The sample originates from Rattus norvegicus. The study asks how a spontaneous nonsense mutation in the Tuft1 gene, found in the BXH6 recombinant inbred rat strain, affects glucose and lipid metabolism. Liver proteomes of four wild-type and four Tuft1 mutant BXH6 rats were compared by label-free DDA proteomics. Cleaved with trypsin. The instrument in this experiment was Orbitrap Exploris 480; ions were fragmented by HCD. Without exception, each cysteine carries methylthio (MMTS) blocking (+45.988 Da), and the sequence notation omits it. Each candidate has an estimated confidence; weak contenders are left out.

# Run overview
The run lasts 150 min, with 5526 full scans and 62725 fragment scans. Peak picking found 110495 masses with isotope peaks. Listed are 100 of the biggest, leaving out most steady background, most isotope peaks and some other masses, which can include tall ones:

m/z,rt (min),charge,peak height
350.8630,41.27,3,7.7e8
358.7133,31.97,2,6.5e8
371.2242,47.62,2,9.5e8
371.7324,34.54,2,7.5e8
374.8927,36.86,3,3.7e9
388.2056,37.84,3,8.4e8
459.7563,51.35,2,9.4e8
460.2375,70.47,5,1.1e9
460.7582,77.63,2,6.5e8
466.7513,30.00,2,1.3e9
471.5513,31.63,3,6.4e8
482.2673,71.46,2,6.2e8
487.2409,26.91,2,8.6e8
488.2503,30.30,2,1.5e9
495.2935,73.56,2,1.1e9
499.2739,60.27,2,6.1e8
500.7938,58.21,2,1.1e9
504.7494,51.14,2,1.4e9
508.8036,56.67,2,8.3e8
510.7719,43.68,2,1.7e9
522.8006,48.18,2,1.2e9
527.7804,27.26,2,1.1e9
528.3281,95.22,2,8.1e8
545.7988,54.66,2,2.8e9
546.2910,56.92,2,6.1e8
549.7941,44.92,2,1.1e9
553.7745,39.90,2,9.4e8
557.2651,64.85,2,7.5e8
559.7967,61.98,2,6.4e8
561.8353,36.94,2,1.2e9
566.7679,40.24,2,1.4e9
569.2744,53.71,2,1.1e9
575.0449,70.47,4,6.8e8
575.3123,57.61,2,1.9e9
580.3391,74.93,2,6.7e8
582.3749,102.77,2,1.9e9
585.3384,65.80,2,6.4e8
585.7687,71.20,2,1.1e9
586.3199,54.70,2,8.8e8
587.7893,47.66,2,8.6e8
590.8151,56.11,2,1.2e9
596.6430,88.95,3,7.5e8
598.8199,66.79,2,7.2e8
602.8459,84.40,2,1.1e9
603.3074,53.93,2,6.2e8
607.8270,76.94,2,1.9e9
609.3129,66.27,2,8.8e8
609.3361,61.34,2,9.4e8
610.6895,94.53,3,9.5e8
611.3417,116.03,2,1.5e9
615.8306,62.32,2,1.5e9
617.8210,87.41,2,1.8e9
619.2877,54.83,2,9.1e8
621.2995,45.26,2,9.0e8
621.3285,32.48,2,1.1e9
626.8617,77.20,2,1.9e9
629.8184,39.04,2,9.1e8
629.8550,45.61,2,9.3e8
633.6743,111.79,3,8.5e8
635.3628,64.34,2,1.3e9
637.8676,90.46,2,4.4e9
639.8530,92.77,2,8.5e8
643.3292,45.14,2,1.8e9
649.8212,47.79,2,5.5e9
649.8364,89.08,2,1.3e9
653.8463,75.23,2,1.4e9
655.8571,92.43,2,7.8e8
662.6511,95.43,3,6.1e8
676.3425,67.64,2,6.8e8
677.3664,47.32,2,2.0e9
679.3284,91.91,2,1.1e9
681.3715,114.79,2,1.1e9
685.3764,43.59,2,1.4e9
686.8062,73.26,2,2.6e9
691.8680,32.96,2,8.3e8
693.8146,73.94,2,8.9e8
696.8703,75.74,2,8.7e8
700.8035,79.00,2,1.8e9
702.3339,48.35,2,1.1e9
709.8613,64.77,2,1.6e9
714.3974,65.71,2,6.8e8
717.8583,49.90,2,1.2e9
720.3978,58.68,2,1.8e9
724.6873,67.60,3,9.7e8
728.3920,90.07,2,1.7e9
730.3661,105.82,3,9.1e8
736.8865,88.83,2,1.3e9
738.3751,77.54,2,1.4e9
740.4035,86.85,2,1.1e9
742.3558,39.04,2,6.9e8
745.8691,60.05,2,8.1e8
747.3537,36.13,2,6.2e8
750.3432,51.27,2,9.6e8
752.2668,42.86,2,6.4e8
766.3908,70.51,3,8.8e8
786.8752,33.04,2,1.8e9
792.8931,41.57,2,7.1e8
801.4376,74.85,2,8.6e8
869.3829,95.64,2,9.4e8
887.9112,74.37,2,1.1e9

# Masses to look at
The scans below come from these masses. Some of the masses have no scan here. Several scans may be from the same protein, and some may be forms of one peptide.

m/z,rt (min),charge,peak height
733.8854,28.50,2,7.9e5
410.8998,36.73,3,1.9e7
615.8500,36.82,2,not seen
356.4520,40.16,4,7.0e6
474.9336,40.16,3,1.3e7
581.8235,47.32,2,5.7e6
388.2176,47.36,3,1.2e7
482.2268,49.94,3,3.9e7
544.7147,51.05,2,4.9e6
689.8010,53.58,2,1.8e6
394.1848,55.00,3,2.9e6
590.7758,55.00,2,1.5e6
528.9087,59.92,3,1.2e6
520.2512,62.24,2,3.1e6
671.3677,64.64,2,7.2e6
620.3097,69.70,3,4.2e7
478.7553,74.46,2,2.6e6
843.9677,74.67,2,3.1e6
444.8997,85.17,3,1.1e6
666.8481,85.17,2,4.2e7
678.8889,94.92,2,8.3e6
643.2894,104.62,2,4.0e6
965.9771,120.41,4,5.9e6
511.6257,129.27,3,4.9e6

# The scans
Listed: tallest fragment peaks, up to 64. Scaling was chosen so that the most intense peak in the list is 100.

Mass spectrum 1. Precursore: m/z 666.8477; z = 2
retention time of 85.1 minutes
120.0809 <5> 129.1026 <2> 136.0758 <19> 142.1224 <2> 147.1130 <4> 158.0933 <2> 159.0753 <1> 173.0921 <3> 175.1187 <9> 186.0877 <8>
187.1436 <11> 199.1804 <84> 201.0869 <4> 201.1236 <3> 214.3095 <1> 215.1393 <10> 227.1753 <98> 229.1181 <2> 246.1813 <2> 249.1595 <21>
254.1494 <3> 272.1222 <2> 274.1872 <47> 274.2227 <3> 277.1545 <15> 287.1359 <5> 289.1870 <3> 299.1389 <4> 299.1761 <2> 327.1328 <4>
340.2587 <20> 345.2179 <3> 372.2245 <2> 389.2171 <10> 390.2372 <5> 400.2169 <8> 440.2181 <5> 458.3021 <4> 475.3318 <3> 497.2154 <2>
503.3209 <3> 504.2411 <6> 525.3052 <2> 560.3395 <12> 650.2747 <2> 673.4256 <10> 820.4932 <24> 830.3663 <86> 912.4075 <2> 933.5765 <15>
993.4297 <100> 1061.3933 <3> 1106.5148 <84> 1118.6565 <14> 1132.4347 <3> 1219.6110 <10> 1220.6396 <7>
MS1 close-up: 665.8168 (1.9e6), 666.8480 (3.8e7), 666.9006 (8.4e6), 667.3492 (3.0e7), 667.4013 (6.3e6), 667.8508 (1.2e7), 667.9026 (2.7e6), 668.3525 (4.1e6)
Top hit: LLLYYYDDVR
Posterior probability: 0.99
Source protein: Long-chain-fatty-acid--CoA ligase 1 (Acsl1, P18163)
Matched peaks:
- Y immonium, 136.0758
- y1-NH3+, 158.0933
- y1+, 175.1187
- a2+, 199.1804
- b2+, 227.1753
- int LY-CO, 249.1595
- y2+, 274.1872
- int LY, 277.1545
- int YY-CO, 299.1389
- int YY, 327.1328
- b3+, 340.2587
- y3+, 389.2171
- int LLY, 390.2372
- int LYY, 440.2181
- y7++, 497.2154
- b4+, 503.3209
- y4+, 504.2411
- y5-NH3+, 650.2747
- y6+, 830.3663
- y7+, 993.4297
- y8+, 1106.5148
Another precursor seems to contribute: LTGQIFLGGSIVK (2+, m/z 666.90): y1+ 147.1130, b2+ 215.1393, y2+ 246.1813, b4+ 400.2169, y6+ 560.3395, y7+ 673.4256, y8+ 820.4932, y9+ 933.5765, y11+ 1118.6565

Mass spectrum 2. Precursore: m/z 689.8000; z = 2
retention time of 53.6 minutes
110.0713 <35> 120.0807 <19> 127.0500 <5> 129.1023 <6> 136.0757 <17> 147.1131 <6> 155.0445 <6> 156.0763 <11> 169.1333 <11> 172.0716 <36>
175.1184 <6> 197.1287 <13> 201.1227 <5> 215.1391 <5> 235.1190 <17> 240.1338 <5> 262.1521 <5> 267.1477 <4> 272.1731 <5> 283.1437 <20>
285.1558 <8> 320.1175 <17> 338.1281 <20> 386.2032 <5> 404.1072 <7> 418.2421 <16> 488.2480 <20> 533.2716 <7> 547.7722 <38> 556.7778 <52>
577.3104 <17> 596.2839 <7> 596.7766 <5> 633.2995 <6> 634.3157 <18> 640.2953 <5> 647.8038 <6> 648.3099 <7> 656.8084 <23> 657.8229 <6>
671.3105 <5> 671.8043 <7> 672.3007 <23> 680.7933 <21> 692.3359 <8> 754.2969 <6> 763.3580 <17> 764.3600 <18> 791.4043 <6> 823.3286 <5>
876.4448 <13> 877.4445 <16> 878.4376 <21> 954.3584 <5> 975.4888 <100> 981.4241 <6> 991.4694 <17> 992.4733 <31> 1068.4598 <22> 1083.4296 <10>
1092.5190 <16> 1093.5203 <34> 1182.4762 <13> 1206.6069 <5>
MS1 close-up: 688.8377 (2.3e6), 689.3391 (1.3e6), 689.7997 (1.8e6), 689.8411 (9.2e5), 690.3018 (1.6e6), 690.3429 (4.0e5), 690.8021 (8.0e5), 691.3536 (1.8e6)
Top hit: FYSGGLAYCHSK
Posterior probability: 0.80
Other candidates: PVVEMDGDEMTR, probability 0.05
The evidence is split between these peptides.
Source protein: NADP-retinol dehydrogenase (Rdh11, Q6TUD3), if the peptide is right
Matched peaks (best match):
- H immonium, 110.0713
- F immonium, 120.0807
- y1-H2O+, 129.1023
- Y immonium, 136.0757
- y1+, 147.1131
- a2+, 283.1437
- precursor-H2O++, 680.7933
- y6+, 754.2969
- y9+, 981.4241
- y10+, 1068.4598

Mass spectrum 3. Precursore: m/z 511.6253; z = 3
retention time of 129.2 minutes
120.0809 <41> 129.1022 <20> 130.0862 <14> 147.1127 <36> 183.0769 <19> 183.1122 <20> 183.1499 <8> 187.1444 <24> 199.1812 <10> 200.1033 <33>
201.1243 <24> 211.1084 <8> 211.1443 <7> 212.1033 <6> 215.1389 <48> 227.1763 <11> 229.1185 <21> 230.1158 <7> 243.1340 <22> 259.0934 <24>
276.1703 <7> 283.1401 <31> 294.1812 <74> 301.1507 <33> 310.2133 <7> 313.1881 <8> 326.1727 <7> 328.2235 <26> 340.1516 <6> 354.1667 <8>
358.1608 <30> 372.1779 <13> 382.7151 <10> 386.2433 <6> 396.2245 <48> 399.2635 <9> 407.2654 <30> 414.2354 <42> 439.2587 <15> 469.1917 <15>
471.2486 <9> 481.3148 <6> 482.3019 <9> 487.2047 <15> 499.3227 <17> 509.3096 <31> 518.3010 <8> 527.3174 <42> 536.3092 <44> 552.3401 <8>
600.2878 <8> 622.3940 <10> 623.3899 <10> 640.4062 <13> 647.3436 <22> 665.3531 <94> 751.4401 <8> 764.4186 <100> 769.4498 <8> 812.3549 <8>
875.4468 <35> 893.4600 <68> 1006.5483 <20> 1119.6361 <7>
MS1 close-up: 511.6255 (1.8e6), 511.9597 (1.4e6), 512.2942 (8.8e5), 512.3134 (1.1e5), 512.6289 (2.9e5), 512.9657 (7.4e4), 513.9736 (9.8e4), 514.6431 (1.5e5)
Top hit: AQTLLLEVEEIFK
Posterior probability: 0.99
Source protein: Ectonucleoside triphosphate diphosphohydrolase 5 (Entpd5, Q6P6S9)
Matched peaks:
- F immonium, 120.0809
- y1-H2O+, 129.1022
- y1-NH3+, 130.0862
- y1+, 147.1127
- b2-NH3+, 183.0769
- int TL-CO, 187.1444
- int LL-CO, 199.1812
- b2+, 200.1033
- int EV-CO, 201.1243
- int EV-H2O, 211.1084
- int QT-H2O, 212.1033
- int TL, 215.1389
- int LL, 227.1763
- int EV, 229.1185
- int QT, 230.1158
- int LE, 243.1340
- int EE, 259.0934
- y2-H2O+, 276.1703
- b3-H2O+, 283.1401
- y2+, 294.1812
- b3+, 301.1507
- int TLL-H2O, 310.2133
- int TLL, 328.2235
- int EVE-H2O, 340.1516
- int EEI-H2O, 354.1667
- int EVE, 358.1608
- int EEI, 372.1779
- y6++, 382.7151
- a4+, 386.2433
- b4-H2O+, 396.2245
- y3+, 407.2654
- b4+, 414.2354
- int LEVE, 471.2486
- int EVEE, 487.2047
- a5+, 499.3227
- b5-H2O+, 509.3096
- y4-H2O+, 518.3010
- b5+, 527.3174
- y4+, 536.3092
- b6-H2O+, 622.3940
- b6+, 640.4062
- y5-H2O+, 647.3436
- y5+, 665.3531
- b7-H2O+, 751.4401
- y6+, 764.4186
- b7+, 769.4498
- y7-H2O+, 875.4468
- y7+, 893.4600
- y8+, 1006.5483
- y9+, 1119.6361

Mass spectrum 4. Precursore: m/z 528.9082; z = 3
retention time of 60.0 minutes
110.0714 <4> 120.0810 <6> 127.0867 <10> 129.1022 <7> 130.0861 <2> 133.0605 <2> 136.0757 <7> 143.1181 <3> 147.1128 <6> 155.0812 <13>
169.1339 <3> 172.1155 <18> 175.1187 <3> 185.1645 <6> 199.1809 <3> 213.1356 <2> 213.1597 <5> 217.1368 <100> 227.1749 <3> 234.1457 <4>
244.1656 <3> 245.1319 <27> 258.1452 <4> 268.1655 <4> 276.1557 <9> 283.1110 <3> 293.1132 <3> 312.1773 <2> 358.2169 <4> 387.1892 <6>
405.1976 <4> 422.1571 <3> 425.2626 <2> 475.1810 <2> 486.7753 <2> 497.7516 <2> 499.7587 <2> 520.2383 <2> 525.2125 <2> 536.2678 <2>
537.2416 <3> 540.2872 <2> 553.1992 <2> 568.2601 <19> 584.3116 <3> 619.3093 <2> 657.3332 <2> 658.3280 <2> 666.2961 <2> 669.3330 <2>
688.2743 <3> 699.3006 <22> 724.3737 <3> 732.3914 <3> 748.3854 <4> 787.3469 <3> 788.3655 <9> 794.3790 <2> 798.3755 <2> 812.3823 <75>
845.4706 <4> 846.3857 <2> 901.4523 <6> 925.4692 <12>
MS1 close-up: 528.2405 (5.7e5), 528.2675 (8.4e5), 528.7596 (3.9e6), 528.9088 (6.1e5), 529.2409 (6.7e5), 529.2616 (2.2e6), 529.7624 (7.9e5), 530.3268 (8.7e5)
Top hit: (-17.03)-QEFHYVEEDLHR
Posterior probability: 0.90
Source protein: Golgin subfamily A member 5 (Golga5, Q3ZU82)
Matched peaks:
- H immonium, 110.0714
- F immonium, 120.0810
- Y immonium, 136.0757
- y1+, 175.1187
- y3++, 213.1356
- y2+, 312.1773
- y3+, 425.2626
- b4+, 525.2125
- y4+, 540.2872
- y5+, 669.3330
- b5+, 688.2743
- b6+, 787.3469
- y6+, 798.3755
Another precursor seems to contribute: MILMYEEK (2+, m/z 528.76): y1+ 147.1128, b2+ 245.1319, y2+ 276.1557, b3+ 358.2169, y3+ 405.1976, y4+ 568.2601, y5+ 699.3006, y6+ 812.3823, y7+ 925.4692

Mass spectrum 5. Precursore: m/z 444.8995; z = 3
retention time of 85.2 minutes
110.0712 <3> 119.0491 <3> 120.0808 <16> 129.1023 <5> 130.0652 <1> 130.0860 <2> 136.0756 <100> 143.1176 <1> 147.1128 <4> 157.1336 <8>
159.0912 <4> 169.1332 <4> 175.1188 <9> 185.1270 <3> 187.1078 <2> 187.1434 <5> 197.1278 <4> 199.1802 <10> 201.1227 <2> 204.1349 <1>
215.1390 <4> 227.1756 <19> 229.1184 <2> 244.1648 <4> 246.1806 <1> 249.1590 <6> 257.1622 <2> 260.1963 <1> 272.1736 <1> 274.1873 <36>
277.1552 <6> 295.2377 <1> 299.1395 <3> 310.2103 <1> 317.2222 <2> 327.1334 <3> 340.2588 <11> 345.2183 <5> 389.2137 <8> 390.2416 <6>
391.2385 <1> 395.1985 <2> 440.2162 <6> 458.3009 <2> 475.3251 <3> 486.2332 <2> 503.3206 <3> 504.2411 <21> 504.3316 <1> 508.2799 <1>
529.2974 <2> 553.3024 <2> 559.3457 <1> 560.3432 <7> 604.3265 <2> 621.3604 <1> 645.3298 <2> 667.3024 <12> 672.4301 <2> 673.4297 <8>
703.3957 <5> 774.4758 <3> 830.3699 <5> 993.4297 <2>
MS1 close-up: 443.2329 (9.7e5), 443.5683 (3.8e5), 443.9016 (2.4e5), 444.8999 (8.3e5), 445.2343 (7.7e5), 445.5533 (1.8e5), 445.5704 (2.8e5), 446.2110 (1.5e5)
The same neutral mass as scan 1, at another charge and at about the same time. The peaks in common include scan 1's b3+, b4+, y1+, y2+, y3+, y4+, y6+ and y7+.
Top hit: LLLYYYDDVR
Posterior probability: 0.99
Source protein: Long-chain-fatty-acid--CoA ligase 1 (Acsl1, P18163)
Matched peaks:
- Y immonium, 136.0756
- y1+, 175.1188
- a2+, 199.1802
- b2+, 227.1756
- int LY-CO, 249.1590
- y2-NH3+, 257.1622
- y2+, 274.1873
- int LY, 277.1552
- int YY-CO, 299.1395
- int YY, 327.1334
- b3+, 340.2588
- y3+, 389.2137
- int LLY, 390.2416
- int LYY, 440.2162
- a4+, 475.3251
- y4-H2O+, 486.2332
- b4+, 503.3206
- y4+, 504.2411
- int LLYY, 553.3024
- y5+, 667.3024
- y6+, 830.3699
- y7+, 993.4297

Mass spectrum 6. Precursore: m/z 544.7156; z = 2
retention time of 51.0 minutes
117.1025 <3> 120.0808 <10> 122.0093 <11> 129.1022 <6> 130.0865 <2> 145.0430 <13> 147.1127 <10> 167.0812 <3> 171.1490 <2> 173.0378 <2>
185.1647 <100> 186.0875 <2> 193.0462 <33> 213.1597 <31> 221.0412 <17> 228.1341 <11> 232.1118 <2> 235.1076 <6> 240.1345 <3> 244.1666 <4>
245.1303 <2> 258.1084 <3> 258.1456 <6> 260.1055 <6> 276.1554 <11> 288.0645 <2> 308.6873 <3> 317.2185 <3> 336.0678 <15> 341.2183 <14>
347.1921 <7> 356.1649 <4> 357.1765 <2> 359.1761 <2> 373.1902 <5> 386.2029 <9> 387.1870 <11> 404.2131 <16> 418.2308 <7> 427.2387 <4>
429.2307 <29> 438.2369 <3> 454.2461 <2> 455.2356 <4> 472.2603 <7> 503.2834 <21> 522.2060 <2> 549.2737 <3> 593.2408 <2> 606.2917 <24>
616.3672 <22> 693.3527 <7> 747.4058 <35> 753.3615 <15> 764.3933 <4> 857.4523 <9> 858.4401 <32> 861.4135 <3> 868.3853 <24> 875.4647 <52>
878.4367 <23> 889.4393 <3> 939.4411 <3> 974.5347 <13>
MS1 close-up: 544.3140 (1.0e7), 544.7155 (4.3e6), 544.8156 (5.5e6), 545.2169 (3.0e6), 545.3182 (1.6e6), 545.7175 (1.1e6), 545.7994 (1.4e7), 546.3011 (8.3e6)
Top hit: CADFGMAAEK
Posterior probability: 0.99
Source protein: Propionyl-CoA carboxylase beta chain, mitochondrial (Pccb, P07633)
Matched peaks:
- F immonium, 120.0808
- a1+, 122.0093
- y1-H2O+, 129.1022
- y1-NH3+, 130.0865
- y1+, 147.1127
- a2+, 193.0462
- b2+, 221.0412
- y2-H2O+, 258.1456
- int GMA, 260.1055
- y2+, 276.1554
- b3+, 336.0678
- y3+, 347.1921
- y4+, 418.2308
- y5+, 549.2737
- y6+, 606.2917
- y7+, 753.3615
- y8+, 868.3853
Another precursor seems to contribute: IVQMLVQEK (2+, m/z 544.31): b2+ 213.1597, b3+ 341.2183, y3+ 404.2131, b4+ 472.2603, y4+ 503.2834, y5+ 616.3672, y6+ 747.4058, y7+ 875.4647, y8+ 974.5347

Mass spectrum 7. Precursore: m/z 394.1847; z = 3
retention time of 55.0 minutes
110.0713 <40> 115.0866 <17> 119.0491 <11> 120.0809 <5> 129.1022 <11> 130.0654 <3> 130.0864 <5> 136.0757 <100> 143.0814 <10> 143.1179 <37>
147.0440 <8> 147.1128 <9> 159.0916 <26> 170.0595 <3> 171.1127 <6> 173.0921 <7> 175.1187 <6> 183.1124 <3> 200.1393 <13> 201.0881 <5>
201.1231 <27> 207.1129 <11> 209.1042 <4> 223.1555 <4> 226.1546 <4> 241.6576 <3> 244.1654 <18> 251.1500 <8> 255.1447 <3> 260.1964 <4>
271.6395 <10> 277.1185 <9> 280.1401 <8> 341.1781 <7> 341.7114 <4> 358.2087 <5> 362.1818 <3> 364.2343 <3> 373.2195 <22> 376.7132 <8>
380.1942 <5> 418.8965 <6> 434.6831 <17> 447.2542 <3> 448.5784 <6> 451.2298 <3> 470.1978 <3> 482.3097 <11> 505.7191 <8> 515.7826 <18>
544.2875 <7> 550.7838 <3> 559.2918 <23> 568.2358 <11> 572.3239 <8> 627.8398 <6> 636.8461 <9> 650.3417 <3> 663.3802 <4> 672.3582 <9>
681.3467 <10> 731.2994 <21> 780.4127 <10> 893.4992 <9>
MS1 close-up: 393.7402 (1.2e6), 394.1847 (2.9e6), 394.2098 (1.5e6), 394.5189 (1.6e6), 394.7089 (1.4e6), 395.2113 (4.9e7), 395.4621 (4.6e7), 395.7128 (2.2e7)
Top hit: GLAAHYCFPR
Posterior probability: 0.99
Source protein: AP-3 complex subunit beta (Ap3b1, A0ABK0LIE5)
Matched peaks:
- H immonium, 110.0713
- F immonium, 120.0809
- Y immonium, 136.0757
- a2+, 143.1179
- b2+, 171.1127
- y1+, 175.1187
- y2-NH3+, 255.1447
- int AAH, 280.1401
- y6++, 434.6831
- y7++, 470.1978
- y8++, 505.7191
- y4+, 568.2358
- y5+, 731.2994

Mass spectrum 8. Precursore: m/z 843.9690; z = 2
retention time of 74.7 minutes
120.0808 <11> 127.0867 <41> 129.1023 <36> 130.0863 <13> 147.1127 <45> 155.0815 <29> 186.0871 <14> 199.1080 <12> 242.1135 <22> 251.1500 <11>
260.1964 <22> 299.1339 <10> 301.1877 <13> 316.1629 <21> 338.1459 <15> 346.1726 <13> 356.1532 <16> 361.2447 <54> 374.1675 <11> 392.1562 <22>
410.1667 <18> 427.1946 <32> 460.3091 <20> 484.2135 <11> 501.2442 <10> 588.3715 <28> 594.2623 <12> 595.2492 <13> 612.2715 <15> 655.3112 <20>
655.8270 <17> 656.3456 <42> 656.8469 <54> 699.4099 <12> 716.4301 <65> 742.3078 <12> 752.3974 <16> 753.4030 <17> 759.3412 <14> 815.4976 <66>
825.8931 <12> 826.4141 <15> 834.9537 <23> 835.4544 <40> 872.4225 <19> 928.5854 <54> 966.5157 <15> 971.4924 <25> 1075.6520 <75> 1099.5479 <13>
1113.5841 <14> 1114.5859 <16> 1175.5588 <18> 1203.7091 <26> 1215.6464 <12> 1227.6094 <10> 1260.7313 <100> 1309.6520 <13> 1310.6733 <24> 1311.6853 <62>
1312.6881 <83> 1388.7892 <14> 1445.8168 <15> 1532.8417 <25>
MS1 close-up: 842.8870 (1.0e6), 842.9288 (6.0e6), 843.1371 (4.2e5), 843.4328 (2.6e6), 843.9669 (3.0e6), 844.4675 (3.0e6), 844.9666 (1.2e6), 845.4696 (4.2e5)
Top hit: GPSGQGQFLVQQVTLK
Posterior probability: 0.99
Source protein: Mannosyl-oligosaccharide glucosidase (Mogs, O88941)
Matched peaks:
- F immonium, 120.0808
- a2+, 127.0867
- y1-H2O+, 129.1023
- y1-NH3+, 130.0863
- y1+, 147.1127
- b2+, 155.0815
- int GQ, 186.0871
- b3+, 242.1135
- y2+, 260.1964
- b4+, 299.1339
- y3+, 361.2447
- b5-NH3+, 410.1667
- b5+, 427.1946
- y4+, 460.3091
- b6+, 484.2135
- y5+, 588.3715
- b7-H2O+, 594.2623
- b7-NH3+, 595.2492
- b7+, 612.2715
- y6-NH3+, 699.4099
- y6+, 716.4301
- b8-NH3+, 742.3078
- b8+, 759.3412
- y7+, 815.4976
- precursor-H2O++, 834.9537
- precursor-NH3++, 835.4544
- b9+, 872.4225
- y8+, 928.5854
- b10+, 971.4924
- y9+, 1075.6520
- b11+, 1099.5479
- y10+, 1203.7091
- b12+, 1227.6094
- y11+, 1260.7313
- b13-NH3+, 1309.6520
- y12+, 1388.7892
- y13+, 1445.8168
- y14+, 1532.8417

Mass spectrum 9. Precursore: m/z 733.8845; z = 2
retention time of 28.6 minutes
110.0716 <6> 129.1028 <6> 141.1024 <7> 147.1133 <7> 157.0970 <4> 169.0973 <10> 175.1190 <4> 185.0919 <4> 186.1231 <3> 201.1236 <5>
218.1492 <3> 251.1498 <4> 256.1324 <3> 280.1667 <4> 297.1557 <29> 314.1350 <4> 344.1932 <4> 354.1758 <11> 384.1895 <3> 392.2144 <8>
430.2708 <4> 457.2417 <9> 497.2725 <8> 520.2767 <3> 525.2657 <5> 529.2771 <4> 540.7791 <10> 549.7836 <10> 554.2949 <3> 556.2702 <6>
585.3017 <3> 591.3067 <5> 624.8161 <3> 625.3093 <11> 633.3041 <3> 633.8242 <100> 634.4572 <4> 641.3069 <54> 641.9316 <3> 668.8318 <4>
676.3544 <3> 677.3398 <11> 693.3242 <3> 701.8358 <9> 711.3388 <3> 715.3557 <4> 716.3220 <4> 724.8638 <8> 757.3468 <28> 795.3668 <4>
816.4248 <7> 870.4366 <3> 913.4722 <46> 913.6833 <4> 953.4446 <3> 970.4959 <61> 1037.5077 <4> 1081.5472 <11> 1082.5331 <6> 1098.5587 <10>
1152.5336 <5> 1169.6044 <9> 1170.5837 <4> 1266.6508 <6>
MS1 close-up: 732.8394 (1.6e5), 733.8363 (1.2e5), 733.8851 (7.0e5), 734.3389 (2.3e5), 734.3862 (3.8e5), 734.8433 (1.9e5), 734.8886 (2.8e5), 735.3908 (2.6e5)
Top hit: LSPAQGPPQAQSSAK
Posterior probability: 0.99
Source protein: WD repeat-containing protein 91 (Wdr91, B2RYI0)
Matched peaks:
- y1-H2O+, 129.1028
- int PA-CO, 141.1024
- y1+, 147.1133
- int SP-CO, 157.0970
- int PA, 169.0973
- int SP, 185.0919
- b2+, 201.1236
- y2+, 218.1492
- b3-H2O+, 280.1667
- int PAQ, 297.1557
- int PAQG, 354.1758
- int SPAQ, 384.1895
- y4+, 392.2144
- y9++, 457.2417
- b5+, 497.2725
- y5+, 520.2767
- y11-H2O++, 540.7791
- y11++, 549.7836
- b6+, 554.2949
- y12++, 585.3017
- y6+, 591.3067
- y13-H2O++, 624.8161
- y13-NH3++, 625.3093
- y13++, 633.8242
- y14-NH3++, 668.8318
- y14++, 677.3398
- y8+, 816.4248
- y9+, 913.4722
- y10+, 970.4959
- y11+, 1098.5587
- y12+, 1169.6044
- y13+, 1266.6508

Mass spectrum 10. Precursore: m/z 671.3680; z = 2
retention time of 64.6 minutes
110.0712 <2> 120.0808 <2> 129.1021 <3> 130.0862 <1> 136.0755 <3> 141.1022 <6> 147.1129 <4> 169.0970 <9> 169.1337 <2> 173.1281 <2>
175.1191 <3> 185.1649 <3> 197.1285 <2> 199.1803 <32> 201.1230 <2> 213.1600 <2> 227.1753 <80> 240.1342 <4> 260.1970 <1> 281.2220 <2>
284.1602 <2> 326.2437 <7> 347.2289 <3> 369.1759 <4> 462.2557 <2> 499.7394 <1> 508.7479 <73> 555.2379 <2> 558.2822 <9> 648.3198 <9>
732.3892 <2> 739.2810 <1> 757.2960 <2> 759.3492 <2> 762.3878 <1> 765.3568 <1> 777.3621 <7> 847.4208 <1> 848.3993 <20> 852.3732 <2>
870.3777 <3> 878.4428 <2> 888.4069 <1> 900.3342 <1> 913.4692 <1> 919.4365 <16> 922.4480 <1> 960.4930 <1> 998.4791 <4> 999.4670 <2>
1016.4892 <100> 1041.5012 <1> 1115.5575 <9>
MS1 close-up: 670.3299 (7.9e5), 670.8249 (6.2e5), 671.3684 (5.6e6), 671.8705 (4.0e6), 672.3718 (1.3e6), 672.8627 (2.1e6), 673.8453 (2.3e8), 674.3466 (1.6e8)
Top hit: LLVPAAEGEDSLK
Posterior probability: 0.99
Source protein: KH domain-containing RNA-binding protein QKI (Qki, Q91XU1)
Matched peaks:
- y1-H2O+, 129.1021
- y1-NH3+, 130.0862
- int PA-CO, 141.1022
- y1+, 147.1129
- int PA, 169.0970
- int VP-CO, 169.1337
- int SL-CO, 173.1281
- int LV-CO, 185.1649
- int VP, 197.1285
- a2+, 199.1803
- int SL, 201.1230
- int LV, 213.1600
- b2+, 227.1753
- int PAA, 240.1342
- y2+, 260.1970
- b3+, 326.2437
- y3+, 347.2289
- int PAAE, 369.1759
- y4+, 462.2557
- y10-H2O++, 499.7394
- y10++, 508.7479
- int PAAEGE, 555.2379
- y11++, 558.2822
- y6+, 648.3198
- y7-H2O+, 759.3492
- y7+, 777.3621
- y8+, 848.3993
- y9+, 919.4365
- y10-H2O+, 998.4791
- y10-NH3+, 999.4670
- y10+, 1016.4892
- y11+, 1115.5575

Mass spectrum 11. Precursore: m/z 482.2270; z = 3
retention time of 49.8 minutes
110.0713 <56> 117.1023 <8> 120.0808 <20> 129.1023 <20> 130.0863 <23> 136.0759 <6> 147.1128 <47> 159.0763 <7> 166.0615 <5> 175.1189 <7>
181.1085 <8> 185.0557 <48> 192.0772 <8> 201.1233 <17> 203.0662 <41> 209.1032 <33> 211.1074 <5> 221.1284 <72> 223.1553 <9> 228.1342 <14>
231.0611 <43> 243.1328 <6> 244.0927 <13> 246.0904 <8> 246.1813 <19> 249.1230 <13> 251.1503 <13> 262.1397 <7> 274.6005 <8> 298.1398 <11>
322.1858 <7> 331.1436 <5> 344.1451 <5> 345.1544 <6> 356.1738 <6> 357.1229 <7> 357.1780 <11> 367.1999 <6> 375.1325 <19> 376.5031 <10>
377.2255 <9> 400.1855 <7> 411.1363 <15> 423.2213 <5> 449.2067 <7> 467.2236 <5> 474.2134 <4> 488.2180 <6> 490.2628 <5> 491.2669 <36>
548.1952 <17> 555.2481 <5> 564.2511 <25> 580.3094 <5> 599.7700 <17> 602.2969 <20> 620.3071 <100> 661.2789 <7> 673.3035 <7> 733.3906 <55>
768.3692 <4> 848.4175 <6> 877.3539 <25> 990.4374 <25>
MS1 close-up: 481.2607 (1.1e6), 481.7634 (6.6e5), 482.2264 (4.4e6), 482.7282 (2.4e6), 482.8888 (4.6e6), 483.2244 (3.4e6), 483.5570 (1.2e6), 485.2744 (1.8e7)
Top hit: VFAHLSELHCDK
Posterior probability: 0.99
Source protein: a variant or close relative of Hemoglobin subunit beta-2 (P11517)
Matched peaks:
- H immonium, 110.0713
- F immonium, 120.0808
- y1-H2O+, 129.1023
- y1-NH3+, 130.0863
- y1+, 147.1128
- y2+, 262.1397
- y4++, 274.6005
- int AHL, 322.1858
- y5++, 331.1436
- int FAH, 356.1738
- y9+++, 376.5031
- y10+++, 400.1855
- y3+, 411.1363
- y11+++, 449.2067
- int HLSE, 467.2236
- y4+, 548.1952
- y9-H2O++, 555.2481
- y9++, 564.2511
- y10++, 599.7700
- y5+, 661.2789
- y11++, 673.3035
- y7+, 877.3539
- y8+, 990.4374

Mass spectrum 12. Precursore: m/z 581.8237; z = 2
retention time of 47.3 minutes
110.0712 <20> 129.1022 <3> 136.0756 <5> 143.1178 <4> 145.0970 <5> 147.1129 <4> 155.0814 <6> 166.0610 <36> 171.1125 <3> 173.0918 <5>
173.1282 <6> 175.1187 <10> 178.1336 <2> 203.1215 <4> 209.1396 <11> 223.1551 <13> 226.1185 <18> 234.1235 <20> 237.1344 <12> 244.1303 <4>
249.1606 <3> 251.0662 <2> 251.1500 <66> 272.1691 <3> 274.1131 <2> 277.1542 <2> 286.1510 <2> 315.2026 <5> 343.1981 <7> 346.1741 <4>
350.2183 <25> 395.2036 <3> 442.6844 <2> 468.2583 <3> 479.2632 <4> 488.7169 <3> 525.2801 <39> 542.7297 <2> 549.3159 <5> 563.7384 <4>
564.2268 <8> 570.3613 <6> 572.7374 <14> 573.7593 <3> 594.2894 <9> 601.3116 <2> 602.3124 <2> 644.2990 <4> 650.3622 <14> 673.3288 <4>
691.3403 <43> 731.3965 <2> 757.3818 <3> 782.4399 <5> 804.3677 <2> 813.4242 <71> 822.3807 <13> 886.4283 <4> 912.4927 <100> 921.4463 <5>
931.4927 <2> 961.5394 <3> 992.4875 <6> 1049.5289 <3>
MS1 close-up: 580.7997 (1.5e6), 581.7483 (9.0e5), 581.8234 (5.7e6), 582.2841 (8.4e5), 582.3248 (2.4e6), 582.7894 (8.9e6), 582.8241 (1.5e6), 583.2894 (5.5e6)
Top hit: IHVYTFVQR
Posterior probability: 0.99
Source protein: Ectonucleoside triphosphate diphosphohydrolase 5 (Entpd5, Q6P6S9)
Matched peaks:
- H immonium, 110.0712
- Y immonium, 136.0756
- y1+, 175.1187
- int HV-CO, 209.1396
- a2+, 223.1551
- int HV, 237.1344
- b2+, 251.1500
- y2-NH3+, 286.1510
- b3+, 350.2183
- y8++, 525.2801
- y4+, 549.3159
- y5+, 650.3622
- y6+, 813.4242
- y7+, 912.4927
Another precursor seems to contribute: ATAVMPDGQFK (2+, m/z 582.79): y1+ 147.1129, b2+ 173.0918, b3+ 244.1303, b4+ 343.1981, y4+ 479.2632, y5+ 594.2894, y6+ 691.3403, y7+ 822.3807, y8+ 921.4463, y9+ 992.4875

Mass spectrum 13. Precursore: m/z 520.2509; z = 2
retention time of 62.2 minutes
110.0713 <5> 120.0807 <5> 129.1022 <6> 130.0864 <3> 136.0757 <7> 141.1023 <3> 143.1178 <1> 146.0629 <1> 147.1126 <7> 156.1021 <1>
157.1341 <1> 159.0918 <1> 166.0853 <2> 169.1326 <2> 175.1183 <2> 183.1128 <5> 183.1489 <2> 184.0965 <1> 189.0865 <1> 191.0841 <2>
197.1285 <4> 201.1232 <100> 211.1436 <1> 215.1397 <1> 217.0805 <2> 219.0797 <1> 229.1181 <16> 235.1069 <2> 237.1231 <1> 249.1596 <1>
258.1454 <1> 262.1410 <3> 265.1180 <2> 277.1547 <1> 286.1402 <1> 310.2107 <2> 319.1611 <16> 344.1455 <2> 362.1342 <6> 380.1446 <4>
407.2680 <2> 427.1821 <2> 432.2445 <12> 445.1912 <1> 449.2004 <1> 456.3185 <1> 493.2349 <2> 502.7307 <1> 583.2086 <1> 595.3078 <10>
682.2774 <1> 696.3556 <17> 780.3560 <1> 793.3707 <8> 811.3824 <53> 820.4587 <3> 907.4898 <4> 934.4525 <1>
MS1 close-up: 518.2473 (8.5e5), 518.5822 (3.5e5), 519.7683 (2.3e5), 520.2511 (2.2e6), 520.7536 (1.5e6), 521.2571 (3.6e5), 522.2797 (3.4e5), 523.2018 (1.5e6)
Top hit: DLDTYLGDK
Posterior probability: 0.99
Source protein: Hematopoietic prostaglandin D synthase (Hpgds, O35543)
Matched peaks:
- y1-H2O+, 129.1022
- y1-NH3+, 130.0864
- Y immonium, 136.0757
- y1+, 147.1126
- int DT-CO, 189.0865
- a2+, 201.1232
- int DT, 217.0805
- b2+, 229.1181
- int TY-CO, 237.1231
- int YL-CO, 249.1596
- y2+, 262.1410
- int TY, 265.1180
- int YL, 277.1547
- int LGD, 286.1402
- y3+, 319.1611
- b3+, 344.1455
- int DTY-H2O, 362.1342
- int DTY, 380.1446
- b4-H2O+, 427.1821
- y4+, 432.2445
- b4+, 445.1912
- int YLGD, 449.2004
- y5+, 595.3078
- y6+, 696.3556
- y7-H2O+, 793.3707
- y7+, 811.3824

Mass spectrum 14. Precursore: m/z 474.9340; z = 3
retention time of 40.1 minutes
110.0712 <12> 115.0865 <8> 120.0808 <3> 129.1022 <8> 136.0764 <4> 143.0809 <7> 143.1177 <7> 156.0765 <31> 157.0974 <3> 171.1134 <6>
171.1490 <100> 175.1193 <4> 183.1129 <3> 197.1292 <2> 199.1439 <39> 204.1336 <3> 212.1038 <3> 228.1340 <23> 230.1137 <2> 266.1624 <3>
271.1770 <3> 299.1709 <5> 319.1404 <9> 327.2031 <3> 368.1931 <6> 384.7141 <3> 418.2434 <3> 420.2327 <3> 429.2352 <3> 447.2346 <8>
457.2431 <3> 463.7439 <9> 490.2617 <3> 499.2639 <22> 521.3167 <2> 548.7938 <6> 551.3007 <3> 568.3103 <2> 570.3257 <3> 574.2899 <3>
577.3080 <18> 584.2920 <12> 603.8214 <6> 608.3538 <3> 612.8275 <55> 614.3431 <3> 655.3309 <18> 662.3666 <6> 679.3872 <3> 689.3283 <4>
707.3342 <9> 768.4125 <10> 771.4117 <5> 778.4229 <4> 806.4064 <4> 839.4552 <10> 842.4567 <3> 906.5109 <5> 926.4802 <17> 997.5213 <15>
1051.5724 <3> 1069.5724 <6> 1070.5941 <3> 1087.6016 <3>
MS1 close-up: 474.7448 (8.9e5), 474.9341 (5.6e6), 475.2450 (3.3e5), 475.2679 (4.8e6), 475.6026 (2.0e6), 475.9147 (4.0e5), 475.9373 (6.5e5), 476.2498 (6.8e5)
Top hit: VVAGVASALAHKYH
Posterior probability: 0.99
Source protein: Hemoglobin subunit beta-2 (P11517) (or a close relative)
Matched peaks:
- H immonium, 110.0712
- int GV-CO, 129.1022
- Y immonium, 136.0764
- int VA-CO, 143.1177
- y1+, 156.0765
- int GV, 157.0974
- int VA, 171.1134
- a2+, 171.1490
- b2+, 199.1439
- int ASA-H2O, 212.1038
- int VAG, 228.1340
- int ASA, 230.1137
- int HK, 266.1624
- int AGVA, 299.1709
- y2+, 319.1404
- b4+, 327.2031
- y6++, 384.7141
- y7++, 420.2327
- y3+, 447.2346
- y8++, 463.7439
- y9-H2O++, 490.2617
- y9++, 499.2639
- y10++, 548.7938
- y11-H2O++, 568.3103
- y11++, 577.3080
- y4+, 584.2920
- y12-H2O++, 603.8214
- y12++, 612.8275
- y5+, 655.3309
- y13++, 662.3666
- y6+, 768.4125
- y7+, 839.4552
- y8+, 926.4802
- y9+, 997.5213

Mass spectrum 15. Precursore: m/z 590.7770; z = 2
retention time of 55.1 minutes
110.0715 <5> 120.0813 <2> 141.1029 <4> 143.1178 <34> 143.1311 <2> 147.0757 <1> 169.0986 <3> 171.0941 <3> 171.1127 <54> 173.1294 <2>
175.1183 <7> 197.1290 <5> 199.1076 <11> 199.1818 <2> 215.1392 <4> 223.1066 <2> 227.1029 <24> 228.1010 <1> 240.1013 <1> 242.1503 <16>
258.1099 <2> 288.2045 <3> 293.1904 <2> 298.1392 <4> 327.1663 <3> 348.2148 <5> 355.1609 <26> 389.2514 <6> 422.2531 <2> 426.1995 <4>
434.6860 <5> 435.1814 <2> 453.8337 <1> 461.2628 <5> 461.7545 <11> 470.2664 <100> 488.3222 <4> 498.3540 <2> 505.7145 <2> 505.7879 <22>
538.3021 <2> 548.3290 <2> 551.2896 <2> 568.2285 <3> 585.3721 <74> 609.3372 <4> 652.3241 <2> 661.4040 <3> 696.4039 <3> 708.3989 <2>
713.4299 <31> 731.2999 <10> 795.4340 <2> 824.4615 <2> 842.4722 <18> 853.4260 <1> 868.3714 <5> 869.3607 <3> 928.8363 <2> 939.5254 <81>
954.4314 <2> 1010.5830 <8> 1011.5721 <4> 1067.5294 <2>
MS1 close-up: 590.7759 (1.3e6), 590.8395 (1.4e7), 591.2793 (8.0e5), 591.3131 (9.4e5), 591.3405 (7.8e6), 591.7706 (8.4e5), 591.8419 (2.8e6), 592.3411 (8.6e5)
Same neutral mass as scan 7, in a different charge state and at about the same time. The peaks in common include that scan's b2+, y1+, y4+, y5+, y6++ and y8++.
Top hit: GLAAHYCFPR
Posterior probability: 0.95
Source protein: AP-3 complex subunit beta (Ap3b1, A0ABK0LIE5)
Matched peaks:
- H immonium, 110.0715
- F immonium, 120.0813
- a2+, 143.1178
- b2+, 171.1127
- y1+, 175.1183
- b3+, 242.1503
- y6++, 434.6860
- y8++, 505.7145
- y4+, 568.2285
- y5+, 731.2999
- y6+, 868.3714
Another precursor seems to contribute: GLAPEQPVTLR (2+, m/z 590.84): y2+ 288.2045, y3+ 389.2514, y4+ 488.3222, y5+ 585.3721, y6+ 713.4299, y7+ 842.4722, y8+ 939.5254

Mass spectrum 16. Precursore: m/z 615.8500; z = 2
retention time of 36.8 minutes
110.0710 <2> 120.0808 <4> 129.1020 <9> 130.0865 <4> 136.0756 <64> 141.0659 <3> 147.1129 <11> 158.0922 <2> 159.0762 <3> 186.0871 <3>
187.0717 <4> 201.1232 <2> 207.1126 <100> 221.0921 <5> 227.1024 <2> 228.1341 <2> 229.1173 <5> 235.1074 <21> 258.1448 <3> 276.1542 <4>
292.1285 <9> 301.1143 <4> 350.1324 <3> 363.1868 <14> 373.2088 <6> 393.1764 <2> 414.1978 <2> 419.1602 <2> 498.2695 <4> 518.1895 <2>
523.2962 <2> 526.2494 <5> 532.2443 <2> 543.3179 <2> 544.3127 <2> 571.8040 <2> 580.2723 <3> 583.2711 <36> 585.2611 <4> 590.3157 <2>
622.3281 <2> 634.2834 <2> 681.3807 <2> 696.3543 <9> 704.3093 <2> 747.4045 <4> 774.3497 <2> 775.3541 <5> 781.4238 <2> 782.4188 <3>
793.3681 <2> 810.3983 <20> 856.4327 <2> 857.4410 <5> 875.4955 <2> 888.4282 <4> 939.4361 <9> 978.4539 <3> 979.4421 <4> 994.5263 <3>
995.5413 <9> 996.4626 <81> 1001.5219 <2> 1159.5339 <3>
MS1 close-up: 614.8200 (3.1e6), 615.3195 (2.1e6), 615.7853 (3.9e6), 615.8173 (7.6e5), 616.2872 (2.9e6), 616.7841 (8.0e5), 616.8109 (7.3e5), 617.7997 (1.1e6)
Top hit: NAGLKPFEQVK
Posterior probability: 0.90
Source protein: Long-chain-fatty-acid--CoA ligase 1 (Acsl1, P18163)
Matched peaks:
- F immonium, 120.0808
- y1-H2O+, 129.1020
- y1-NH3+, 130.0865
- y1+, 147.1129
- a2+, 158.0922
- b2+, 186.0871
- y9++, 523.2962
- y6+, 747.4045
- b8+, 857.4410
- y7+, 875.4955
Another precursor seems to contribute: AYGENIGYSEK (2+, m/z 615.79): b2+ 235.1074, y2+ 276.1542, b3+ 292.1285, y3+ 363.1868, y4+ 526.2494, y5+ 583.2711, y6+ 696.3543, y7+ 810.3983, y8+ 939.4361, y9+ 996.4626

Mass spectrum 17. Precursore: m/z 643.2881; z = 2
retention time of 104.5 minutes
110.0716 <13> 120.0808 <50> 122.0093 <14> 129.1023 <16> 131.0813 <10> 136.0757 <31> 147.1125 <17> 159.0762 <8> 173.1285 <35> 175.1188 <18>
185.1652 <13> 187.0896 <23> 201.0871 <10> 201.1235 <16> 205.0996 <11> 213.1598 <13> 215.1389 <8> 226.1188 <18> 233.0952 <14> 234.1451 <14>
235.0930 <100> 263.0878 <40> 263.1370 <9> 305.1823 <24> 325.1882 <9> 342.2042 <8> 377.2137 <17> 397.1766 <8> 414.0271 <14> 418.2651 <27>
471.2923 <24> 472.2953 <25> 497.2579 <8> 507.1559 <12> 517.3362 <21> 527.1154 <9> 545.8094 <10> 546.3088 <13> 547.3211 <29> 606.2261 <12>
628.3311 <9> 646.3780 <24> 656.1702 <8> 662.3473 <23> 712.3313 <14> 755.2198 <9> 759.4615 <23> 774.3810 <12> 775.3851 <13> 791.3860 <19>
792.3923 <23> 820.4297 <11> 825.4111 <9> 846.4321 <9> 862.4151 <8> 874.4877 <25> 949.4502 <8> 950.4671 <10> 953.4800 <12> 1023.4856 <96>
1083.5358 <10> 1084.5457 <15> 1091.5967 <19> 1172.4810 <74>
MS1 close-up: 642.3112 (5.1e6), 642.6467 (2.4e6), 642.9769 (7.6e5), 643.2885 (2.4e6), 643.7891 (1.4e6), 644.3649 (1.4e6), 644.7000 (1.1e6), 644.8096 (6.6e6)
Top hit: ICCDLEVLASK
Posterior probability: 0.99
Source protein: Propionyl-CoA carboxylase beta chain, mitochondrial (Pccb, P07633)
Matched peaks:
- y1-H2O+, 129.1023
- y1+, 147.1125
- y2+, 234.1451
- a2+, 235.0930
- b2+, 263.0878
- y3+, 305.1823
- int LEV, 342.2042
- int CCD, 414.0271
- y4+, 418.2651
- int CDLE, 507.1559
- y5+, 517.3362
- b4+, 527.1154
- y6+, 646.3780
- y7+, 759.4615
- y8+, 874.4877
- y9+, 1023.4856
- y10+, 1172.4810

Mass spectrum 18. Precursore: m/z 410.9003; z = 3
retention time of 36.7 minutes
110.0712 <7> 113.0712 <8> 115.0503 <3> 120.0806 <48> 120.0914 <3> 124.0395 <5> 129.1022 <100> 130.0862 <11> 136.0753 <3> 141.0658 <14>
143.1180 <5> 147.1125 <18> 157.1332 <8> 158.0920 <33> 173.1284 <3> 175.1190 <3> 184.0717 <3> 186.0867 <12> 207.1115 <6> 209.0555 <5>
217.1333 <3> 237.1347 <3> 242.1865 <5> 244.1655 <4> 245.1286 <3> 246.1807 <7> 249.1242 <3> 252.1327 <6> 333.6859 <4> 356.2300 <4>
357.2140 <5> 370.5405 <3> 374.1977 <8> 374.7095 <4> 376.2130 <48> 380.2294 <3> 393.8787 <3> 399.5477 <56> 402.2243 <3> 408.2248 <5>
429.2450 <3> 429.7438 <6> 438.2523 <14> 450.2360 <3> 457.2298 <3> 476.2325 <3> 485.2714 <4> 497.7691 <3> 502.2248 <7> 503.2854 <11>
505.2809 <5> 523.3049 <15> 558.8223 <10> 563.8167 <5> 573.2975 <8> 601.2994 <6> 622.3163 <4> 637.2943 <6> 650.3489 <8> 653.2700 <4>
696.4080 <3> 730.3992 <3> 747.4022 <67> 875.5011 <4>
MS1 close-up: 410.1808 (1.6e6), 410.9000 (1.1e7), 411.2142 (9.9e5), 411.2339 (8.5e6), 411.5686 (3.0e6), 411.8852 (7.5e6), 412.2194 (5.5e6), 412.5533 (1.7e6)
The same neutral mass as scan 16, at another charge and at about the same time. Shared peaks include that scan's b2+, y1+, y6+, y7+ and y9++.
Top hit: NAGLKPFEQVK
Posterior probability: 0.99
Source protein: Long-chain-fatty-acid--CoA ligase 1 (Acsl1, P18163)
Matched peaks:
- F immonium, 120.0806
- y1-H2O+, 129.1022
- y1-NH3+, 130.0862
- y1+, 147.1125
- a2+, 158.0920
- b2+, 186.0867
- int PF-CO, 217.1333
- int LK, 242.1865
- int PF, 245.1286
- y2+, 246.1807
- y3-H2O+, 356.2300
- y3-NH3+, 357.2140
- y7-H2O++, 429.2450
- y7++, 438.2523
- y4-H2O+, 485.2714
- int PFEQ, 502.2248
- y4+, 503.2854
- y9++, 523.3049
- y10++, 558.8223
- int PFEQV, 601.2994
- y5+, 650.3489
- y6+, 747.4022
- y7+, 875.5011

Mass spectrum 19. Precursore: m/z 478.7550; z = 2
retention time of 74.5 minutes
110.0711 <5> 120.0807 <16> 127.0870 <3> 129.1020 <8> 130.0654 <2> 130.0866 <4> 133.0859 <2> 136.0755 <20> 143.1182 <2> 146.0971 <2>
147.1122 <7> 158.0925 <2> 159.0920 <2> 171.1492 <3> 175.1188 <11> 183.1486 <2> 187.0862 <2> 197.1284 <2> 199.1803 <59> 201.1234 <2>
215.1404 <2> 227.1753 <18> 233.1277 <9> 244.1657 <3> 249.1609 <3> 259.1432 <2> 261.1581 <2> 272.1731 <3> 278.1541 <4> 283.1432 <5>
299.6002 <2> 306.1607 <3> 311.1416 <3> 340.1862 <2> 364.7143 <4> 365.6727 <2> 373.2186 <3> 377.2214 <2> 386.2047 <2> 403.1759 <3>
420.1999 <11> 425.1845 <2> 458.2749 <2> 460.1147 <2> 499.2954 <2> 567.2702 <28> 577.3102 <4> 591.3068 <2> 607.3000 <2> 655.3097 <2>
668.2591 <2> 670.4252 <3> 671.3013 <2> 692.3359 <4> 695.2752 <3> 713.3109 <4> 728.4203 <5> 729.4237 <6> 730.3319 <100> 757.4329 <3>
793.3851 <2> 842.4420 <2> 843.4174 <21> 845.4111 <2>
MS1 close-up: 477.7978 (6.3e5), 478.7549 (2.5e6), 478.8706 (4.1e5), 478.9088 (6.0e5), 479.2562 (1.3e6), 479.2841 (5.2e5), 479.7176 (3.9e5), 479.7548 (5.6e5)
Top hit: LLYFNMR
Posterior probability: 0.99
Source protein: Hematopoietic prostaglandin D synthase (Hpgds, O35543)
Matched peaks:
- F immonium, 120.0807
- Y immonium, 136.0755
- y1-NH3+, 158.0925
- y1+, 175.1188
- a2+, 199.1803
- b2+, 227.1753
- int YF-CO, 283.1432
- y2+, 306.1607
- int YF, 311.1416
- y5++, 365.6727
- y3-NH3+, 403.1759
- y3+, 420.1999
- int YFN, 425.1845
- y4+, 567.2702
- y5-NH3+, 713.3109
- y5+, 730.3319
- y6+, 843.4174

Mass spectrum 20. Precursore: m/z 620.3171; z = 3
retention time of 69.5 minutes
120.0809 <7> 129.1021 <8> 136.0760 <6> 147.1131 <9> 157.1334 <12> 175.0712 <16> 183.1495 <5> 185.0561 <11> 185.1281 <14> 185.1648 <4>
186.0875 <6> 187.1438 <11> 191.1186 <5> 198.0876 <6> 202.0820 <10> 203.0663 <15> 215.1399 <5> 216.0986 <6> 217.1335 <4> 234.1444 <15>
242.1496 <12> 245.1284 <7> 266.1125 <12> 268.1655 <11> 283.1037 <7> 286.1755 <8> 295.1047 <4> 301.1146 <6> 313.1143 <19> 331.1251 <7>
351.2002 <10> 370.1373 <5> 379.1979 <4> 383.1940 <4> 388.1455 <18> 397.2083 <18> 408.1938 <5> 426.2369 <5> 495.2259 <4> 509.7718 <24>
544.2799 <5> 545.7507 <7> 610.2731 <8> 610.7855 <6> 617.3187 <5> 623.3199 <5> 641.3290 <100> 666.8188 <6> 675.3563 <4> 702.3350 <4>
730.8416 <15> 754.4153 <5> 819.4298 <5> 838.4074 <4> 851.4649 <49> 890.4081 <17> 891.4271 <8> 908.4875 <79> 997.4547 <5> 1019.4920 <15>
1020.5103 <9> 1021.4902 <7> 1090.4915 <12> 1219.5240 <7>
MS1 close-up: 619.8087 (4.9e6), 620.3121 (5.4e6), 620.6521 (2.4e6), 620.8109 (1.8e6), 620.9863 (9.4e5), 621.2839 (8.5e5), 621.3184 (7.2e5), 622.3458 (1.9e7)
Top hit: LATLGALEAEGTDGHTFR
Posterior probability: 0.99
Source protein: Ectonucleoside triphosphate diphosphohydrolase 5 (Entpd5, Q6P6S9)
Matched peaks:
- F immonium, 120.0809
- a2+, 157.1334
- b2+, 185.1281
- b3-H2O+, 268.1655
- b3+, 286.1755
- y7-H2O++, 408.1938
- y10++, 545.7507
- y11++, 610.2731
- y5+, 617.3187
- y12++, 666.8188
- y13++, 702.3350
- y14++, 730.8416
- y8+, 890.4081
- y10+, 1090.4915
- y11+, 1219.5240
Another precursor seems to contribute: DSQGPLPFYSK (2+, m/z 619.81): y1+ 147.1131, b2+ 203.0663, y2+ 234.1444, b3+ 331.1251, b4+ 388.1455, y3+ 397.2083, y4+ 544.2799, y5+ 641.3290, y6+ 754.4153, y7+ 851.4649, y8+ 908.4875

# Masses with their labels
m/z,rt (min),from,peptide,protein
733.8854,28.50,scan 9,LSPAQGPPQAQSSAK,Wdr91
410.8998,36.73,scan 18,NAGLKPFEQVK,Acsl1
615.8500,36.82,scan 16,NAGLKPFEQVK,Acsl1
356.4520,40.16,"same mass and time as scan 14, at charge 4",VVAGVASALAHKYH,Hemoglobin subunit beta-2 (P11517) (or a close relative)
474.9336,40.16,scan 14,VVAGVASALAHKYH,Hemoglobin subunit beta-2 (P11517) (or a close relative)
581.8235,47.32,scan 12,IHVYTFVQR,Entpd5
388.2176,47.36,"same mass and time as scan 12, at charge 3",IHVYTFVQR,Entpd5
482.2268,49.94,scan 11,VFAHLSELHCDK,a variant or close relative of Hemoglobin subunit beta-2 (P11517)
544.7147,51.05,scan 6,CADFGMAAEK,Pccb
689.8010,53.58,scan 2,FYSGGLAYCHSK (uncertain),"Rdh11, if the peptide is right"
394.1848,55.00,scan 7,GLAAHYCFPR,Ap3b1
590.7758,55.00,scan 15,GLAAHYCFPR,Ap3b1
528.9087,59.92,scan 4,(-17.03)-QEFHYVEEDLHR,Golga5
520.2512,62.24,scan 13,DLDTYLGDK,Hpgds
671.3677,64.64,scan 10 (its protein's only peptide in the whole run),LLVPAAEGEDSLK,Qki (rests on one peptide)
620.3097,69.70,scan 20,LATLGALEAEGTDGHTFR,Entpd5
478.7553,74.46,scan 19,LLYFNMR,Hpgds
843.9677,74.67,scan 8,GPSGQGQFLVQQVTLK,Mogs
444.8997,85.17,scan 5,LLLYYYDDVR,Acsl1
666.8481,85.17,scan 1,LLLYYYDDVR,Acsl1
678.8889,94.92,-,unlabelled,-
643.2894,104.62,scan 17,ICCDLEVLASK,Pccb
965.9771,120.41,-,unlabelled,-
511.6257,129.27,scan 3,AQTLLLEVEEIFK,Entpd5

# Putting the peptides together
- Scans 1, 5, 16 and 18: 2 peptides of Long-chain-fatty-acid--CoA ligase 1 (Acsl1, P18163). These scans cover residues 82-91 and 645-655 of its 699 residues.
- Scans 3, 12 and 20: 3 peptides of Ectonucleoside triphosphate diphosphohydrolase 5 (Entpd5, Q6P6S9). These scans cover residues 61-69, 140-152 and 251-268 of its 427 residues.
- Scans 6 and 17: 2 peptides of Propionyl-CoA carboxylase beta chain, mitochondrial (Pccb, P07633). These scans cover residues 92-101 and 517-527 of its 541 residues.
- Scans 11 and 14: 2 peptides of Hemoglobin subunit beta-2 (P11517) or of its close relatives.
- Scans 13 and 19: 2 peptides of Hematopoietic prostaglandin D synthase (Hpgds, O35543). These scans cover residues 6-12 and 130-138 of its 199 residues.